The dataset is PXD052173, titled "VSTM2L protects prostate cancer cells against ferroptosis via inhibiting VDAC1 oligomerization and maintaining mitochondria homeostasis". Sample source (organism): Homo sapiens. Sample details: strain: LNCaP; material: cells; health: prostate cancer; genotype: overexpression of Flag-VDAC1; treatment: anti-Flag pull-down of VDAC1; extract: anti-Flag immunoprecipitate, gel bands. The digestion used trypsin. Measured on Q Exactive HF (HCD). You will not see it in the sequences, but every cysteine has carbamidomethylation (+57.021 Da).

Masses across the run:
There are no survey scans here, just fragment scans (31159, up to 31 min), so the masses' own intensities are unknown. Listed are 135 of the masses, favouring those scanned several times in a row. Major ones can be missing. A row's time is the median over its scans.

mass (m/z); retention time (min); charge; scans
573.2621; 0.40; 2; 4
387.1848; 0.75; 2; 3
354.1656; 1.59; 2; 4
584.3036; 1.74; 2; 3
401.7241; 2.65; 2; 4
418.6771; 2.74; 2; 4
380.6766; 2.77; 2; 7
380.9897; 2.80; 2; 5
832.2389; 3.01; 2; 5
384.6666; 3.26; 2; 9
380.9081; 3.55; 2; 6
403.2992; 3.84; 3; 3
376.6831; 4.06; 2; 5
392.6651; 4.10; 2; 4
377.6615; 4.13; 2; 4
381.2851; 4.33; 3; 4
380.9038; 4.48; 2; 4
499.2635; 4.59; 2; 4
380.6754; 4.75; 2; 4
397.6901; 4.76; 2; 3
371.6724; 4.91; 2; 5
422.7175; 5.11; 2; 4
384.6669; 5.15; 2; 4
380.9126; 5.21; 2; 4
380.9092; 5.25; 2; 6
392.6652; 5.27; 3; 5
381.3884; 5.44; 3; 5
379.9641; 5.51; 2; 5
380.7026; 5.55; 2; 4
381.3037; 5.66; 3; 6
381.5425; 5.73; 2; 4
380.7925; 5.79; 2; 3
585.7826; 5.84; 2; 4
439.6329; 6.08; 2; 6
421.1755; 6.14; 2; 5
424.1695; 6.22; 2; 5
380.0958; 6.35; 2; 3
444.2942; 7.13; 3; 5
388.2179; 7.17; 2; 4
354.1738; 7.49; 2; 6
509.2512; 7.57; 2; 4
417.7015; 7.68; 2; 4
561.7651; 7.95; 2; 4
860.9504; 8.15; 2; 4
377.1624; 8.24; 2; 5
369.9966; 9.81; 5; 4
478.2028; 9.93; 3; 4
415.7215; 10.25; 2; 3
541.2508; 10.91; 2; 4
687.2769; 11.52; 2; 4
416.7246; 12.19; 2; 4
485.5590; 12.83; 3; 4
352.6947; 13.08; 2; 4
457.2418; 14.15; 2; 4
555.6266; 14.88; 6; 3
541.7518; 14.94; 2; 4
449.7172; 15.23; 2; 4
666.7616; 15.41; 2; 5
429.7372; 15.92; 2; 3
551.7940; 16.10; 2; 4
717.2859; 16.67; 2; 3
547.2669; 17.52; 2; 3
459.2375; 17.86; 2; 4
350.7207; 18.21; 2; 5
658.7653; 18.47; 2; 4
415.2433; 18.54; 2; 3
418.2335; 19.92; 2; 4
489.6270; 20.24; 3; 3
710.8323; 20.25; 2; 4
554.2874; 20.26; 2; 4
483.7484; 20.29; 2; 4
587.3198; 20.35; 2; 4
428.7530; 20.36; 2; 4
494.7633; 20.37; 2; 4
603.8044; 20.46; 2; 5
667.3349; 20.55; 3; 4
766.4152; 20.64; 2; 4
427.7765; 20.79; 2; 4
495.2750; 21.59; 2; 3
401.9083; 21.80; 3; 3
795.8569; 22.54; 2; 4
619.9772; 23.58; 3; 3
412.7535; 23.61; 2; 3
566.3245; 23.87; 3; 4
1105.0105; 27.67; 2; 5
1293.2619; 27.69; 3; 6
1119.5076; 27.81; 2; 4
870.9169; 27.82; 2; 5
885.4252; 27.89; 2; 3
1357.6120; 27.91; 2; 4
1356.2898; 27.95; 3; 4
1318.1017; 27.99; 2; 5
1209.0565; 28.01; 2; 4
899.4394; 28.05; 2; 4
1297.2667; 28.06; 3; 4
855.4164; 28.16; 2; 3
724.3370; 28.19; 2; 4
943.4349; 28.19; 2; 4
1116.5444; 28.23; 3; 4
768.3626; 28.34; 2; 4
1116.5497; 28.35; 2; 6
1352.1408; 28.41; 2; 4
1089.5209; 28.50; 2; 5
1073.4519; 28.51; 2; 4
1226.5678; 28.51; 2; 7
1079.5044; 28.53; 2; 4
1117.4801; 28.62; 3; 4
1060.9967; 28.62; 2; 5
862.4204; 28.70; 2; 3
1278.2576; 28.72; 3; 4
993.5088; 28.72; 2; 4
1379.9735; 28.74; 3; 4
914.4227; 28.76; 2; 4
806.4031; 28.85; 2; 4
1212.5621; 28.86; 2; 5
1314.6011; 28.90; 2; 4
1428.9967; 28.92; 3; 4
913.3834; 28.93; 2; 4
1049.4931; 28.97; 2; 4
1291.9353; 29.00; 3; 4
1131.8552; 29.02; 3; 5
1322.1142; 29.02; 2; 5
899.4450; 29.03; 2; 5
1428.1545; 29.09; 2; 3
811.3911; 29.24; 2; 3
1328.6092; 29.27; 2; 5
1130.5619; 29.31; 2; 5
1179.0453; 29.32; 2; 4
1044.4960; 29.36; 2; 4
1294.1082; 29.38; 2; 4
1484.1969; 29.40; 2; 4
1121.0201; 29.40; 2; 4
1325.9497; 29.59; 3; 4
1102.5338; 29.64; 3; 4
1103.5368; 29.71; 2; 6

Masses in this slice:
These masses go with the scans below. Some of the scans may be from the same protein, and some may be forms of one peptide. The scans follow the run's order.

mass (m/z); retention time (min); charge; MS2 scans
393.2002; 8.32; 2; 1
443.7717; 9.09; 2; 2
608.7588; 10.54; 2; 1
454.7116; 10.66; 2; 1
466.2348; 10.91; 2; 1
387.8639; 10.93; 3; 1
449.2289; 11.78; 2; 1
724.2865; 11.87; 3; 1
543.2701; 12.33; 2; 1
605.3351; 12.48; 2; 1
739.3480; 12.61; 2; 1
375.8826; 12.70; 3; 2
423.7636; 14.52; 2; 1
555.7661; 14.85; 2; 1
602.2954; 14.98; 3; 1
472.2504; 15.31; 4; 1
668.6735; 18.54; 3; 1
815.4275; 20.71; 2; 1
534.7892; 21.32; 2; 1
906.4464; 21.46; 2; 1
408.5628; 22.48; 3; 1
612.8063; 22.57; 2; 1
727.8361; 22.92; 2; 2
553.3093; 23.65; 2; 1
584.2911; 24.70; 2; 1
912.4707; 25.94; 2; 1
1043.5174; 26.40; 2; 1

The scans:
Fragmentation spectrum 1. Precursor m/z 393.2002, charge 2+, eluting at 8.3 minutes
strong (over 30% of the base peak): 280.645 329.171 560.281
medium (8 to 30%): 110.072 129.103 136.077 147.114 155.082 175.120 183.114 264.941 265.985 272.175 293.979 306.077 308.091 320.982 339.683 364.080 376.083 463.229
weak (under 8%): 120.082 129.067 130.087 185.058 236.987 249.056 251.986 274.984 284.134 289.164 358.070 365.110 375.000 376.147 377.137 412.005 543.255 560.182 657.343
ID: AGPPGGSSR
Chance of being right: 98%
What each peak is: 175.120 [y1]; 463.229 [y5]; 560.281 [y6]; 280.645 [y6²⁺]; 657.343 [y7]; 329.171 [y7²⁺]; 129.067 [b2]; 543.255 [y6-NH3]; 155.082 [GP internal]

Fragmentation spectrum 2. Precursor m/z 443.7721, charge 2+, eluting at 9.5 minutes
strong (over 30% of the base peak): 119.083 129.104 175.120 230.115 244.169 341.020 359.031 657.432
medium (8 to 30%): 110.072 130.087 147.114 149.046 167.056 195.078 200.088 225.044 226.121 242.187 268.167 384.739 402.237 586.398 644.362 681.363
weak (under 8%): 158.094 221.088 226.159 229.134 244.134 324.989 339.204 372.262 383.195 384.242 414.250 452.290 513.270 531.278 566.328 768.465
ID: TQATLKPK
Chance of being right: 99%
What each peak is: 147.114 [y1]; 244.169 [y2]; 372.262 [y3]; 586.398 [y5]; 657.432 [y6]; 230.115 [b2]; 129.104 [y1-H2O]; 130.087 [y1-NH3]; 226.159 [y2-H2O]; 768.465 [y7-NH3]; 384.242 [y7-H2O²⁺]; 384.739 [y7-NH3²⁺]

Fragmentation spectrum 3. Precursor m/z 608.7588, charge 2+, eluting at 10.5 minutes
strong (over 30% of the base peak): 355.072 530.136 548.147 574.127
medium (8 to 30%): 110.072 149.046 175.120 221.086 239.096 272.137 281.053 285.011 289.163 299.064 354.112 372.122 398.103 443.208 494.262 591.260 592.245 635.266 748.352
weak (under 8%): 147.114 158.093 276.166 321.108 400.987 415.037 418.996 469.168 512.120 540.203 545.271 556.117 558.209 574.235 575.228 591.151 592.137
ID: DSEHIDDETR
Chance of being right: 99%
What each peak is: 175.120 [y1]; 276.166 [y2]; 635.266 [y5]; 748.352 [y6]; 443.208 [y7²⁺]; 469.168 [b4]; 158.093 [y1-NH3]; 110.072 [imm(H)]

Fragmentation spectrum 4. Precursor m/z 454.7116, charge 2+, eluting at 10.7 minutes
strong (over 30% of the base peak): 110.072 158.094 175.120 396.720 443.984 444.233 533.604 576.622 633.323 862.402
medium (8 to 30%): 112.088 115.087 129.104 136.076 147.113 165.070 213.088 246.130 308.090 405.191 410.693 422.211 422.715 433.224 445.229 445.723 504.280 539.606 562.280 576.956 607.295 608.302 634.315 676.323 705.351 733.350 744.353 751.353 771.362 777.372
ID: M[+15.9949]QEESLR
Chance of being right: 99%
What each peak is: 175.120 [y1]; 504.280 [y4]; 633.323 [y5]; 158.094 [y1-NH3]; 744.353 [y6-NH3]; 422.715 [precursor-CH4SO²⁺]; 112.088 [imm(R-NH3)]

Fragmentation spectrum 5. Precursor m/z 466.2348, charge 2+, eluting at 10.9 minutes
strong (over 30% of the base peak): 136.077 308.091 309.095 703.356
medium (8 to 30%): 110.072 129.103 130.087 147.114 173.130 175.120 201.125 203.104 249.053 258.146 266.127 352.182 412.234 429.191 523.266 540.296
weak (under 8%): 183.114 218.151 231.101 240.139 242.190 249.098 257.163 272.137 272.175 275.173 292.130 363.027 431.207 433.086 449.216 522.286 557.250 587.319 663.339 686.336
ID: [+27.9949]-TVYQHQK
Chance of being right: 85%
What each peak is: 147.114 [y1]; 275.173 [y2]; 412.234 [y3]; 540.296 [y4]; 703.356 [y5]; 352.182 [y5²⁺]; 129.103 [y1-H2O]; 130.087 [y1-NH3]; 257.163 [y2-H2O]; 258.146 [y2-NH3]; 522.286 [y4-H2O]; 523.266 [y4-NH3]; 686.336 [y5-NH3]; 201.125 [a2]; 429.191 [YQH internal]; 557.250 [YQHQ internal]; 110.072 [imm(H)]; 136.077 [imm(Y)]

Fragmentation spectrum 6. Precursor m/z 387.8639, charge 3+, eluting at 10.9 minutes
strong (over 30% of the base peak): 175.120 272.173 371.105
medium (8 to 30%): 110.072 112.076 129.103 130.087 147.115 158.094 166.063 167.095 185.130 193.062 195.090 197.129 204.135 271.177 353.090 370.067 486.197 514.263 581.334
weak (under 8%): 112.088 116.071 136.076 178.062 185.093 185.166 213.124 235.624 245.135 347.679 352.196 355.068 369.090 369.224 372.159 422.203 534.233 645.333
ID: none found

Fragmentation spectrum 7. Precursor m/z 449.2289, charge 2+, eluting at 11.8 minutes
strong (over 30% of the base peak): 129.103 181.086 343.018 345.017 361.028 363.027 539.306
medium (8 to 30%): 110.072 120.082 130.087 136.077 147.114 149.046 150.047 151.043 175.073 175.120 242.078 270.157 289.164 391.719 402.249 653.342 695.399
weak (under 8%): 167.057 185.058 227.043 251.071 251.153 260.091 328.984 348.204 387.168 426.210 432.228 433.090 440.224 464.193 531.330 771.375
ID: DSGVHLNR
Chance of being right: 99%
What each peak is: 175.120 [y1]; 289.164 [y2]; 402.249 [y3]; 539.306 [y4]; 270.157 [y4²⁺]; 695.399 [y6]; 348.204 [y6²⁺]; 391.719 [y7²⁺]; 260.091 [b3]; 185.058 [b2-H2O]; 242.078 [b3-H2O]; 175.073 [a2]; 440.224 [precursor-H2O²⁺]; 110.072 [imm(H)]

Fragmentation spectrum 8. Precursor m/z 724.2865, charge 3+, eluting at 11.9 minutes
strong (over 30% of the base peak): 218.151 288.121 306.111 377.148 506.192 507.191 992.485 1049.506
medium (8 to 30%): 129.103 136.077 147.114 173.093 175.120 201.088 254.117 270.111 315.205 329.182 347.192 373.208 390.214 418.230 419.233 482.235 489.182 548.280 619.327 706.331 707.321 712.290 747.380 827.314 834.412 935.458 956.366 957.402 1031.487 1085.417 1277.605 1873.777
ID: KFNHDGEEEEEDDDYGSR
Chance of being right: 90%
What each peak is: 175.120 [y1]; 482.235 [y4]; 712.290 [y6]; 827.314 [y7]; 956.366 [y8]; 1085.417 [y9]; 390.214 [b3]; 957.402 [b8]; 136.077 [imm(Y)]

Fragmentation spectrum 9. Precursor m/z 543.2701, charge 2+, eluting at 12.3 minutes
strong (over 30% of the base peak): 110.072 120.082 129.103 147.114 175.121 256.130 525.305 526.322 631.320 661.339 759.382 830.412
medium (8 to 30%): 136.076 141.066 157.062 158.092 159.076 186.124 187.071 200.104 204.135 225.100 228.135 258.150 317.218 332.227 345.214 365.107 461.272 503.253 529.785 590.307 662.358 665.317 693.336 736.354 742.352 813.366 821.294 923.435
ID: [+27.9949]-QVAQQEAQR
Chance of being right: 85%
What each peak is: 175.121 [y1]; 503.253 [y4]; 631.320 [y5]; 759.382 [y6]; 830.412 [y7]; 157.062 [b1]; 256.130 [b2]; 158.092 [y1-NH3]; 742.352 [y6-NH3]; 228.135 [a2]

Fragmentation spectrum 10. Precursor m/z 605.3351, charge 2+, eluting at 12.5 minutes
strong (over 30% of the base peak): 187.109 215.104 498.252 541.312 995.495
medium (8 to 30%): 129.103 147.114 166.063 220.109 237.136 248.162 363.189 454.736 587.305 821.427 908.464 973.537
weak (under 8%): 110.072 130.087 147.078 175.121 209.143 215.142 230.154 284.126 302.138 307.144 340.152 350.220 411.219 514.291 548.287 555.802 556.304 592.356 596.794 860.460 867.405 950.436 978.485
ID: VHLQTQQEVK
Chance of being right: 90%
What each peak is: 147.114 [y1]; 860.460 [y7]; 973.537 [y8]; 555.802 [y9²⁺]; 237.136 [b2]; 350.220 [b3]; 129.103 [y1-H2O]; 130.087 [y1-NH3]; 209.143 [a2]; 110.072 [imm(H)]; 556.304 [y9²⁺ iso1]

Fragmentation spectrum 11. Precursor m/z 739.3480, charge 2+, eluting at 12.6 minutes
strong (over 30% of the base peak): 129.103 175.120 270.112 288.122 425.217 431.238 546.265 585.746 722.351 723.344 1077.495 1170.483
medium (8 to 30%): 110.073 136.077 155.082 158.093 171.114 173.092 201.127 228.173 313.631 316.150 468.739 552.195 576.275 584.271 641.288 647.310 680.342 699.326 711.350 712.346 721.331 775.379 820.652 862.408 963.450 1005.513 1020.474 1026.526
ID: ATDLGGTSQAGTS[+27.9949]QR
Chance of being right: 65%
Other possibilities: ATDLGGTSQAGT[+27.9949]SQR (confidence 25%)
What each peak is (first sequence): 175.120 [y1]; 576.275 [y5]; 647.310 [y6]; 775.379 [y7]; 862.408 [y8]; 963.450 [y9]; 1020.474 [y10]; 1077.495 [y11]; 173.092 [b2]; 288.122 [b3]; 158.093 [y1-NH3]; 155.082 [b2-H2O]; 270.112 [b3-H2O]

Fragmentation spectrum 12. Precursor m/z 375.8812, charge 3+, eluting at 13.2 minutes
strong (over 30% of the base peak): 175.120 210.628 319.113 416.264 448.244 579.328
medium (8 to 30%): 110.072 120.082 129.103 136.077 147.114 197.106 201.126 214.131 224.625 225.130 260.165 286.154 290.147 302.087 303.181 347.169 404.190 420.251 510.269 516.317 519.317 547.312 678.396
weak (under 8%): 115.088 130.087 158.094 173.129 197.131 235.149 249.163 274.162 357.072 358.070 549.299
ID: GRPHVYLQR
Chance of being right: 99%
What each peak is: 175.120 [y1]; 303.181 [y2]; 416.264 [y3]; 579.328 [y4]; 678.396 [y5]; 214.131 [b2]; 448.244 [b4]; 224.625 [b4²⁺]; 547.312 [b5]; 274.162 [b5²⁺]; 158.094 [y1-NH3]; 286.154 [y2-NH3]; 197.106 [b2-NH3]; 420.251 [a4]; 519.317 [a5]; 110.072 [imm(H)]; 136.077 [imm(Y)]

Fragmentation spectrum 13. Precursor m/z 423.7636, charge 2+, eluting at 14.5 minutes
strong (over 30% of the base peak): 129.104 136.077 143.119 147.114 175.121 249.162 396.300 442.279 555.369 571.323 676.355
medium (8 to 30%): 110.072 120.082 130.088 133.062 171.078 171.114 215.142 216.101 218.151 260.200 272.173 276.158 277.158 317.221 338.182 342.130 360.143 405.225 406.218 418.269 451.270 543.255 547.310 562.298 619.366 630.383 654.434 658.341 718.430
ID: KVLAIM[+15.9949]R
Chance of being right: 90%
What each peak is: 175.121 [y1]; 619.366 [y5]; 718.430 [y6]; 442.279 [y4-CH4SO]; 654.434 [y6-CH4SO]

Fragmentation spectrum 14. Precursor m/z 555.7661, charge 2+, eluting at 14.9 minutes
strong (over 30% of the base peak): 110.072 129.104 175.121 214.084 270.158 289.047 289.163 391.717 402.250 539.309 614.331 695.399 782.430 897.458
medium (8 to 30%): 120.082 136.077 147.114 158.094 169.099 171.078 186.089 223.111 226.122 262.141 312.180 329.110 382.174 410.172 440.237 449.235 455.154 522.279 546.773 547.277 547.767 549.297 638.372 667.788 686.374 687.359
Relative to scan 7, this peptide measures about 213.07 Da heavier. The peaks in common include scan 7's y1, y2, y3, y4, y6 and y7²⁺.
ID: [+27.9949]-NADSGVHLNR
Chance of being right: 90%
What each peak is: 175.121 [y1]; 289.163 [y2]; 402.250 [y3]; 539.309 [y4]; 638.372 [y5]; 695.399 [y6]; 782.430 [y7]; 391.717 [y7²⁺]; 897.458 [y8]; 449.235 [y8²⁺]; 214.084 [b2]; 329.110 [b3]; 158.094 [y1-NH3]; 522.279 [y4-NH3]; 455.154 [b5-H2O]; 186.089 [a2]; 546.773 [precursor-H2O²⁺]; 110.072 [imm(H)]

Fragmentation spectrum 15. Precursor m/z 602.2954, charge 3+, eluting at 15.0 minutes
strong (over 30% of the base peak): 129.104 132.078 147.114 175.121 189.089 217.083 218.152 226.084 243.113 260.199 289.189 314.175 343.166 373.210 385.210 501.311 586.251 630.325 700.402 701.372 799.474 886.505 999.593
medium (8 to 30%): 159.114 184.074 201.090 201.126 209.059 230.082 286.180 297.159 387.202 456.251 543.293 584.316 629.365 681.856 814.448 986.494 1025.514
ID: NQAEM[+15.9949]SELSVAQKPEK
Chance of being right: 99%
What each peak is: 147.114 [y1]; 373.210 [y3]; 501.311 [y4]; 629.365 [y5]; 700.402 [y6]; 799.474 [y7]; 886.505 [y8]; 999.593 [y9]; 681.856 [y12²⁺]; 243.113 [b2]; 129.104 [y1-H2O]; 226.084 [b2-NH3]

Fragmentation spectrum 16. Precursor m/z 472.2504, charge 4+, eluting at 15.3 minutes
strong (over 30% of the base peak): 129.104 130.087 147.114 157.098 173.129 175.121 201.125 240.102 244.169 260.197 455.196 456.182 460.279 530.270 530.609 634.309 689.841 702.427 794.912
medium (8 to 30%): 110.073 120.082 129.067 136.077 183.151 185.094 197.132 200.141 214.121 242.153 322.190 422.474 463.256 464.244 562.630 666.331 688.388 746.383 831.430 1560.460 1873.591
ID: ISPPIKEEETKGDSVEK
Chance of being right: 90%
What each peak is: 147.114 [y1]; 634.309 [y6]; 689.841 [y12²⁺]; 746.383 [y13²⁺]; 794.912 [y14²⁺]; 530.270 [y14³⁺]; 562.630 [y15³⁺]; 201.125 [b2]; 129.104 [y1-H2O]; 130.087 [y1-NH3]; 173.129 [a2]; 530.609 [y14³⁺ iso1]

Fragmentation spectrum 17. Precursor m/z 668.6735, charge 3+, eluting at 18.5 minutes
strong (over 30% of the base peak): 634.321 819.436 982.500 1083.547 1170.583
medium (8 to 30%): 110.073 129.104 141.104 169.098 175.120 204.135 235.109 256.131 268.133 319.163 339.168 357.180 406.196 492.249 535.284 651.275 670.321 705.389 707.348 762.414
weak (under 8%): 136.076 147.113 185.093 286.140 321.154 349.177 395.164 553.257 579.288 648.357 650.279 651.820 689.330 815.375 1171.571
ID: EQHLAQLQQLQQM[+15.9949]HQK
Chance of being right: 90%
What each peak is: 147.113 [y1]; 815.375 [y6]; 395.164 [b3]; 579.288 [b5]; 707.348 [b6]; 129.104 [y1-H2O]; 689.330 [b6-H2O]; 110.073 [imm(H)]

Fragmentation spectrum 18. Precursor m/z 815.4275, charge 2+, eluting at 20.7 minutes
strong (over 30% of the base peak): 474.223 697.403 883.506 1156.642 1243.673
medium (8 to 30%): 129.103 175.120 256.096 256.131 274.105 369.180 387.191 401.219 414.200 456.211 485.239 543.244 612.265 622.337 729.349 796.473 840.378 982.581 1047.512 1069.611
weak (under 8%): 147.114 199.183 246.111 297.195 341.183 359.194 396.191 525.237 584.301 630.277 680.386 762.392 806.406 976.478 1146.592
ID: [+27.9949]-TGSISSSVSVPAKPER
Chance of being right: 70%
Other possibilities: TGS[+27.9949]ISSSVSVPAKPER (confidence 15%)
What each peak is (first sequence): 175.120 [y1]; 401.219 [y3]; 697.403 [y6]; 796.473 [y7]; 883.506 [y8]; 982.581 [y9]; 1069.611 [y10]; 1156.642 [y11]; 1243.673 [y12]; 622.337 [y12²⁺]; 274.105 [b3]; 387.191 [b4]; 474.223 [b5]; 680.386 [y6-NH3]; 256.096 [b3-H2O]; 369.180 [b4-H2O]; 456.211 [b5-H2O]; 543.244 [b6-H2O]; 630.277 [b7-H2O]; 729.349 [b8-H2O]; 246.111 [a3]; 359.194 [a4]; 297.195 [PAK internal]

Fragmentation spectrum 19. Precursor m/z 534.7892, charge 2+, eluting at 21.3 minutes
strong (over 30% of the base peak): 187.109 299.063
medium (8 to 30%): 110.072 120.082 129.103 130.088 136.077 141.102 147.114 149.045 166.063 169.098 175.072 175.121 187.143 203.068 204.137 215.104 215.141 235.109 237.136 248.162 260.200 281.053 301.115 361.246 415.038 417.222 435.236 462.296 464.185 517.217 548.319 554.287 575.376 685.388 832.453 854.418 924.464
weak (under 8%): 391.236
ID: VHFHLPYR
Chance of being right: 99%
What each peak is: 175.121 [y1]; 435.236 [y3]; 548.319 [y4]; 685.388 [y5]; 832.453 [y6]; 237.136 [b2]; 110.072 [imm(H)]; 120.082 [imm(F)]; 136.077 [imm(Y)]

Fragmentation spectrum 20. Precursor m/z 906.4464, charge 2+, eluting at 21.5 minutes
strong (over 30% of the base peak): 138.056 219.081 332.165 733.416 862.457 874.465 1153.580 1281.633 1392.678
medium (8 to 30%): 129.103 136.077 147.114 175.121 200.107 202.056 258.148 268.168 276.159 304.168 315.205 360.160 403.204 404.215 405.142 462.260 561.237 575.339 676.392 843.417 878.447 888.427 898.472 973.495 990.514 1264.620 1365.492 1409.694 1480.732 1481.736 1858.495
ID: AM[+15.9949]LAQQYQEGTLSVEK
Chance of being right: 99%
What each peak is: 147.114 [y1]; 276.159 [y2]; 462.260 [y4]; 575.339 [y5]; 676.392 [y6]; 733.416 [y7]; 862.457 [y8]; 990.514 [y9]; 1153.580 [y10]; 1281.633 [y11]; 1409.694 [y12]; 1480.732 [y13]; 219.081 [b2]; 332.165 [b3]; 403.204 [b4]; 129.103 [y1-H2O]; 258.148 [y2-H2O]; 973.495 [y9-NH3]; 1264.620 [y11-NH3]; 1392.678 [y12-NH3]; 268.168 [b3-CH4SO]; 304.168 [a3]; 136.077 [imm(Y)]; 1481.736 [y13 iso1]

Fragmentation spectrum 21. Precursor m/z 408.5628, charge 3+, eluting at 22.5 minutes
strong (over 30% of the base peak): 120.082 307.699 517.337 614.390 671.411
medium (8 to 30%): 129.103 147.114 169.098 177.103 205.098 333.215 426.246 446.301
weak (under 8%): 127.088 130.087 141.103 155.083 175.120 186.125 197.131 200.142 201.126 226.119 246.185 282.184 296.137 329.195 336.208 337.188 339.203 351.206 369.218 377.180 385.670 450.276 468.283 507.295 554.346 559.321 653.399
ID: NVDDILKPPGR
Chance of being right: 60%
What each peak is: 175.120 [y1]; 329.195 [y3]; 426.246 [y4]; 554.346 [y5]; 186.125 [a2]

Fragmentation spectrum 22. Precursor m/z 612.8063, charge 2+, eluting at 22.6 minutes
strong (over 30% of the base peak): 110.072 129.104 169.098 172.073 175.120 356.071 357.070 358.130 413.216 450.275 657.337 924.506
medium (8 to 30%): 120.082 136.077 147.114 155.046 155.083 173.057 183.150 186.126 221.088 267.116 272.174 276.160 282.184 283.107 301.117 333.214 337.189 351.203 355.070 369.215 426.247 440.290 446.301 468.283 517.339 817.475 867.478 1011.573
ID: GS[+27.9949]QGPLPFHEK
Chance of being right: 50%
Other possibilities: [+27.9949]-GSQGPLPFHEK (confidence 35%)
What each peak is (first sequence): 147.114 [y1]; 276.160 [y2]; 413.216 [y3]; 657.337 [y5]; 867.478 [y7]; 924.506 [y8]; 173.057 [b2]; 301.117 [b3]; 358.130 [b4]; 129.104 [y1-H2O]; 155.046 [b2-H2O]; 283.107 [b3-H2O]; 155.083 [GP internal]; 110.072 [imm(H)]; 120.082 [imm(F)]

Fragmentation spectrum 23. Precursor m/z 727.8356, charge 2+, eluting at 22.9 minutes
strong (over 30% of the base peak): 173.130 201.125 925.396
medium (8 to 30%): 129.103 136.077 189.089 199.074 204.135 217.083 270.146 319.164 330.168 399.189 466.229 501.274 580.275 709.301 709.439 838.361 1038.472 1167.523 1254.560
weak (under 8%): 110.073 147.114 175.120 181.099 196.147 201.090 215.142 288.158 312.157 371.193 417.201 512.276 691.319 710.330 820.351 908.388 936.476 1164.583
ID: VTSERVENMSM[+15.9949]R
Chance of being right: 30%
Other possibilities: VTSERVENM[+15.9949]SMR (confidence 30%); SISSPSVSSETMDK (confidence 10%)
What each peak is (first sequence): 175.120 [y1]; 1167.523 [y9]; 1254.560 [y10]; 201.125 [b2]; 288.158 [b3]; 417.201 [b4]; 270.146 [b3-H2O]; 399.189 [b4-H2O]; 173.130 [a2]; 189.089 [TS internal]; 199.074 [SE-H2O internal]; 217.083 [SE internal]

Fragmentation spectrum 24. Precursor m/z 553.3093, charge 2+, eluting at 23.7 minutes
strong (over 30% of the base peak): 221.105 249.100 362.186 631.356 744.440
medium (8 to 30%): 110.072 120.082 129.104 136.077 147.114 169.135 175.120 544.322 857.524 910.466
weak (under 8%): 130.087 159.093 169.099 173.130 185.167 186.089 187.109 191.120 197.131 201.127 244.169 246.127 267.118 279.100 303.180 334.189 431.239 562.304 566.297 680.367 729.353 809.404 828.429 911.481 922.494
ID: [-17.0265]-QHLLSLQQR
Chance of being right: 99%
What each peak is: 175.120 [y1]; 303.180 [y2]; 431.239 [y3]; 544.322 [y4]; 631.356 [y5]; 744.440 [y6]; 857.524 [y7]; 249.100 [b2]; 362.186 [b3]; 562.304 [b5]; 221.105 [a2]; 334.189 [a3]; 110.072 [imm(H)]

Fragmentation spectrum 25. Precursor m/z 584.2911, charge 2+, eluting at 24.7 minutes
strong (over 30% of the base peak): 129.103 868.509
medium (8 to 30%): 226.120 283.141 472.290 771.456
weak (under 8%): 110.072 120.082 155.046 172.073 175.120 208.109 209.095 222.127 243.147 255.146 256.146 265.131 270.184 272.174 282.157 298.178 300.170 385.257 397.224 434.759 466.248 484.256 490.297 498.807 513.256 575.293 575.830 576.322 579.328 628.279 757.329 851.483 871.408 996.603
ID: no peptide assigned

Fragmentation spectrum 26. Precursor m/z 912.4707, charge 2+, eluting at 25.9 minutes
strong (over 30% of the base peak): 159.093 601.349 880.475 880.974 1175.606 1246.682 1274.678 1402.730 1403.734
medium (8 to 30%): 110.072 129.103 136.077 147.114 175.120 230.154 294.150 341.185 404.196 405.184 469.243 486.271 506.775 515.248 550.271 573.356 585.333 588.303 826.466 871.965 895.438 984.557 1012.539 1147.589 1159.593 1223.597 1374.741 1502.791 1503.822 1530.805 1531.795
ID: RPTFVPQWYVQQM[+15.9949]K
Chance of being right: 99%
What each peak is: 147.114 [y1]; 294.150 [y2]; 550.271 [y4]; 1223.597 [y9]; 601.349 [b5]; 826.466 [b7]; 1012.539 [b8]; 506.775 [b8²⁺]; 1175.606 [b9]; 588.303 [b9²⁺]; 1274.678 [b10]; 1402.730 [b11]; 1530.805 [b12]; 129.103 [y1-H2O]; 230.154 [y2-CH4SO]; 404.196 [y3-H2O]; 405.184 [y3-NH3]; 486.271 [y4-CH4SO]; 1159.593 [y9-CH4SO]; 573.356 [a5]; 1246.682 [a10]; 1374.741 [a11]; 1502.791 [a12]; 880.475 [precursor-CH4SO²⁺]; 136.077 [imm(Y)]; 159.093 [imm(W)]; 880.974 [precursor-CH4SO²⁺ iso1]; 1403.734 [b11 iso1]

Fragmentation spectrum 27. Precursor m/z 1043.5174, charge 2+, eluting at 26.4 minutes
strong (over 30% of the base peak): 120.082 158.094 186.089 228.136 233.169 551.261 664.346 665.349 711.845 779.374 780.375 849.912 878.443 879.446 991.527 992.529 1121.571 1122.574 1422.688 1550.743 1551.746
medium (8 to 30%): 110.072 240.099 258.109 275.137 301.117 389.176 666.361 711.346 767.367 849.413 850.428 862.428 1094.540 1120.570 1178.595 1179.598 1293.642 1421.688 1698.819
ID: unknown

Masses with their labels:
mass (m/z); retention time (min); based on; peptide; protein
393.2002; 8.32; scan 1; AGPPGGSSR; CPSF6
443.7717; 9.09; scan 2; TQATLKPK; NOP2
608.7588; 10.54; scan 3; DSEHIDDETR; EPPK1
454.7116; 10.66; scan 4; M[+15.9949]QEESLR; SLAIN2
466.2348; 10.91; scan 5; [+27.9949]-TVYQHQK; CSN1S2 of Bos taurus, a contaminant
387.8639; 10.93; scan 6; not assigned; -
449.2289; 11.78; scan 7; DSGVHLNR; ZC3H14
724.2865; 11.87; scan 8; KFNHDGEEEEEDDDYGSR; ZC3H14
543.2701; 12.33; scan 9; [+27.9949]-QVAQQEAQR; PHB2
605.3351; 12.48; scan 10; VHLQTQQEVK; SLC25A10
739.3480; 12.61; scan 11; ATDLGGTSQAGTS[+27.9949]QR (site uncertain); ZC3HAV1
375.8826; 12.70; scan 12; GRPHVYLQR; KIAA2013
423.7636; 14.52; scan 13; KVLAIM[+15.9949]R; ZC3HAV1
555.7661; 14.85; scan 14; [+27.9949]-NADSGVHLNR; ZC3H14
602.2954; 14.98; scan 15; NQAEM[+15.9949]SELSVAQKPEK; a variant or close relative of ZC3H14
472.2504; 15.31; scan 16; ISPPIKEEETKGDSVEK; ZC3H14
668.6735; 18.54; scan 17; EQHLAQLQQLQQM[+15.9949]HQK; YLPM1
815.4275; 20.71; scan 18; [+27.9949]-TGSISSSVSVPAKPER (site uncertain); ZC3H14
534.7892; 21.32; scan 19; VHFHLPYR; ZC3HAV1 (or a close relative)
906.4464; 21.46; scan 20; AM[+15.9949]LAQQYQEGTLSVEK; EPPK1
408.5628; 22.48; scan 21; NVDDILKPPGR (uncertain); YLPM1, if the peptide is right
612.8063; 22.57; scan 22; GS[+27.9949]QGPLPFHEK (site uncertain); SLC25A10
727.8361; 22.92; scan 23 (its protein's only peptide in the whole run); VTSERVENMSM[+15.9949]R (only a guess); TRPM1 (or a close relative), if the peptide is right (rests on one peptide)
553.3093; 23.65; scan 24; [-17.0265]-QHLLSLQQR; YLPM1
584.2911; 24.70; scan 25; not assigned; -
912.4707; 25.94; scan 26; RPTFVPQWYVQQM[+15.9949]K; ZC3HAV1
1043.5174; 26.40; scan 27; not assigned; -

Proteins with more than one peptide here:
- Scans 3 and 20: 2 peptides of Epiplakin (EPPK1, P58107). These scans cover residues 525-540 and 2091-2100 of its 5088 residues.
- Scans 7, 8, 14, 15, 16 and 18: 6 peptides of Zinc finger CCCH domain-containing protein 14 (ZC3H14, Q6PJT7) or of its close relatives.
- Scans 10 and 22: 2 peptides of Mitochondrial dicarboxylate carrier (SLC25A10, Q9UBX3). These scans cover residues 32-41 and 92-102 of its 287 residues.
- Scans 11, 13, 19 and 26: 4 peptides of Zinc finger CCCH-type antiviral protein 1 (ZC3HAV1, Q7Z2W4). These scans cover residues 197-203, 315-329, 530-537 and 682-695 of its 902 residues. 1 of the peptides could also come from a close relative.
- Scans 17 and 24: 2 peptides of YLP motif-containing protein 1 (YLPM1, P49750). These scans cover residues 55-70 and 300-308 of its 2146 residues. Scan 21 may belong here too.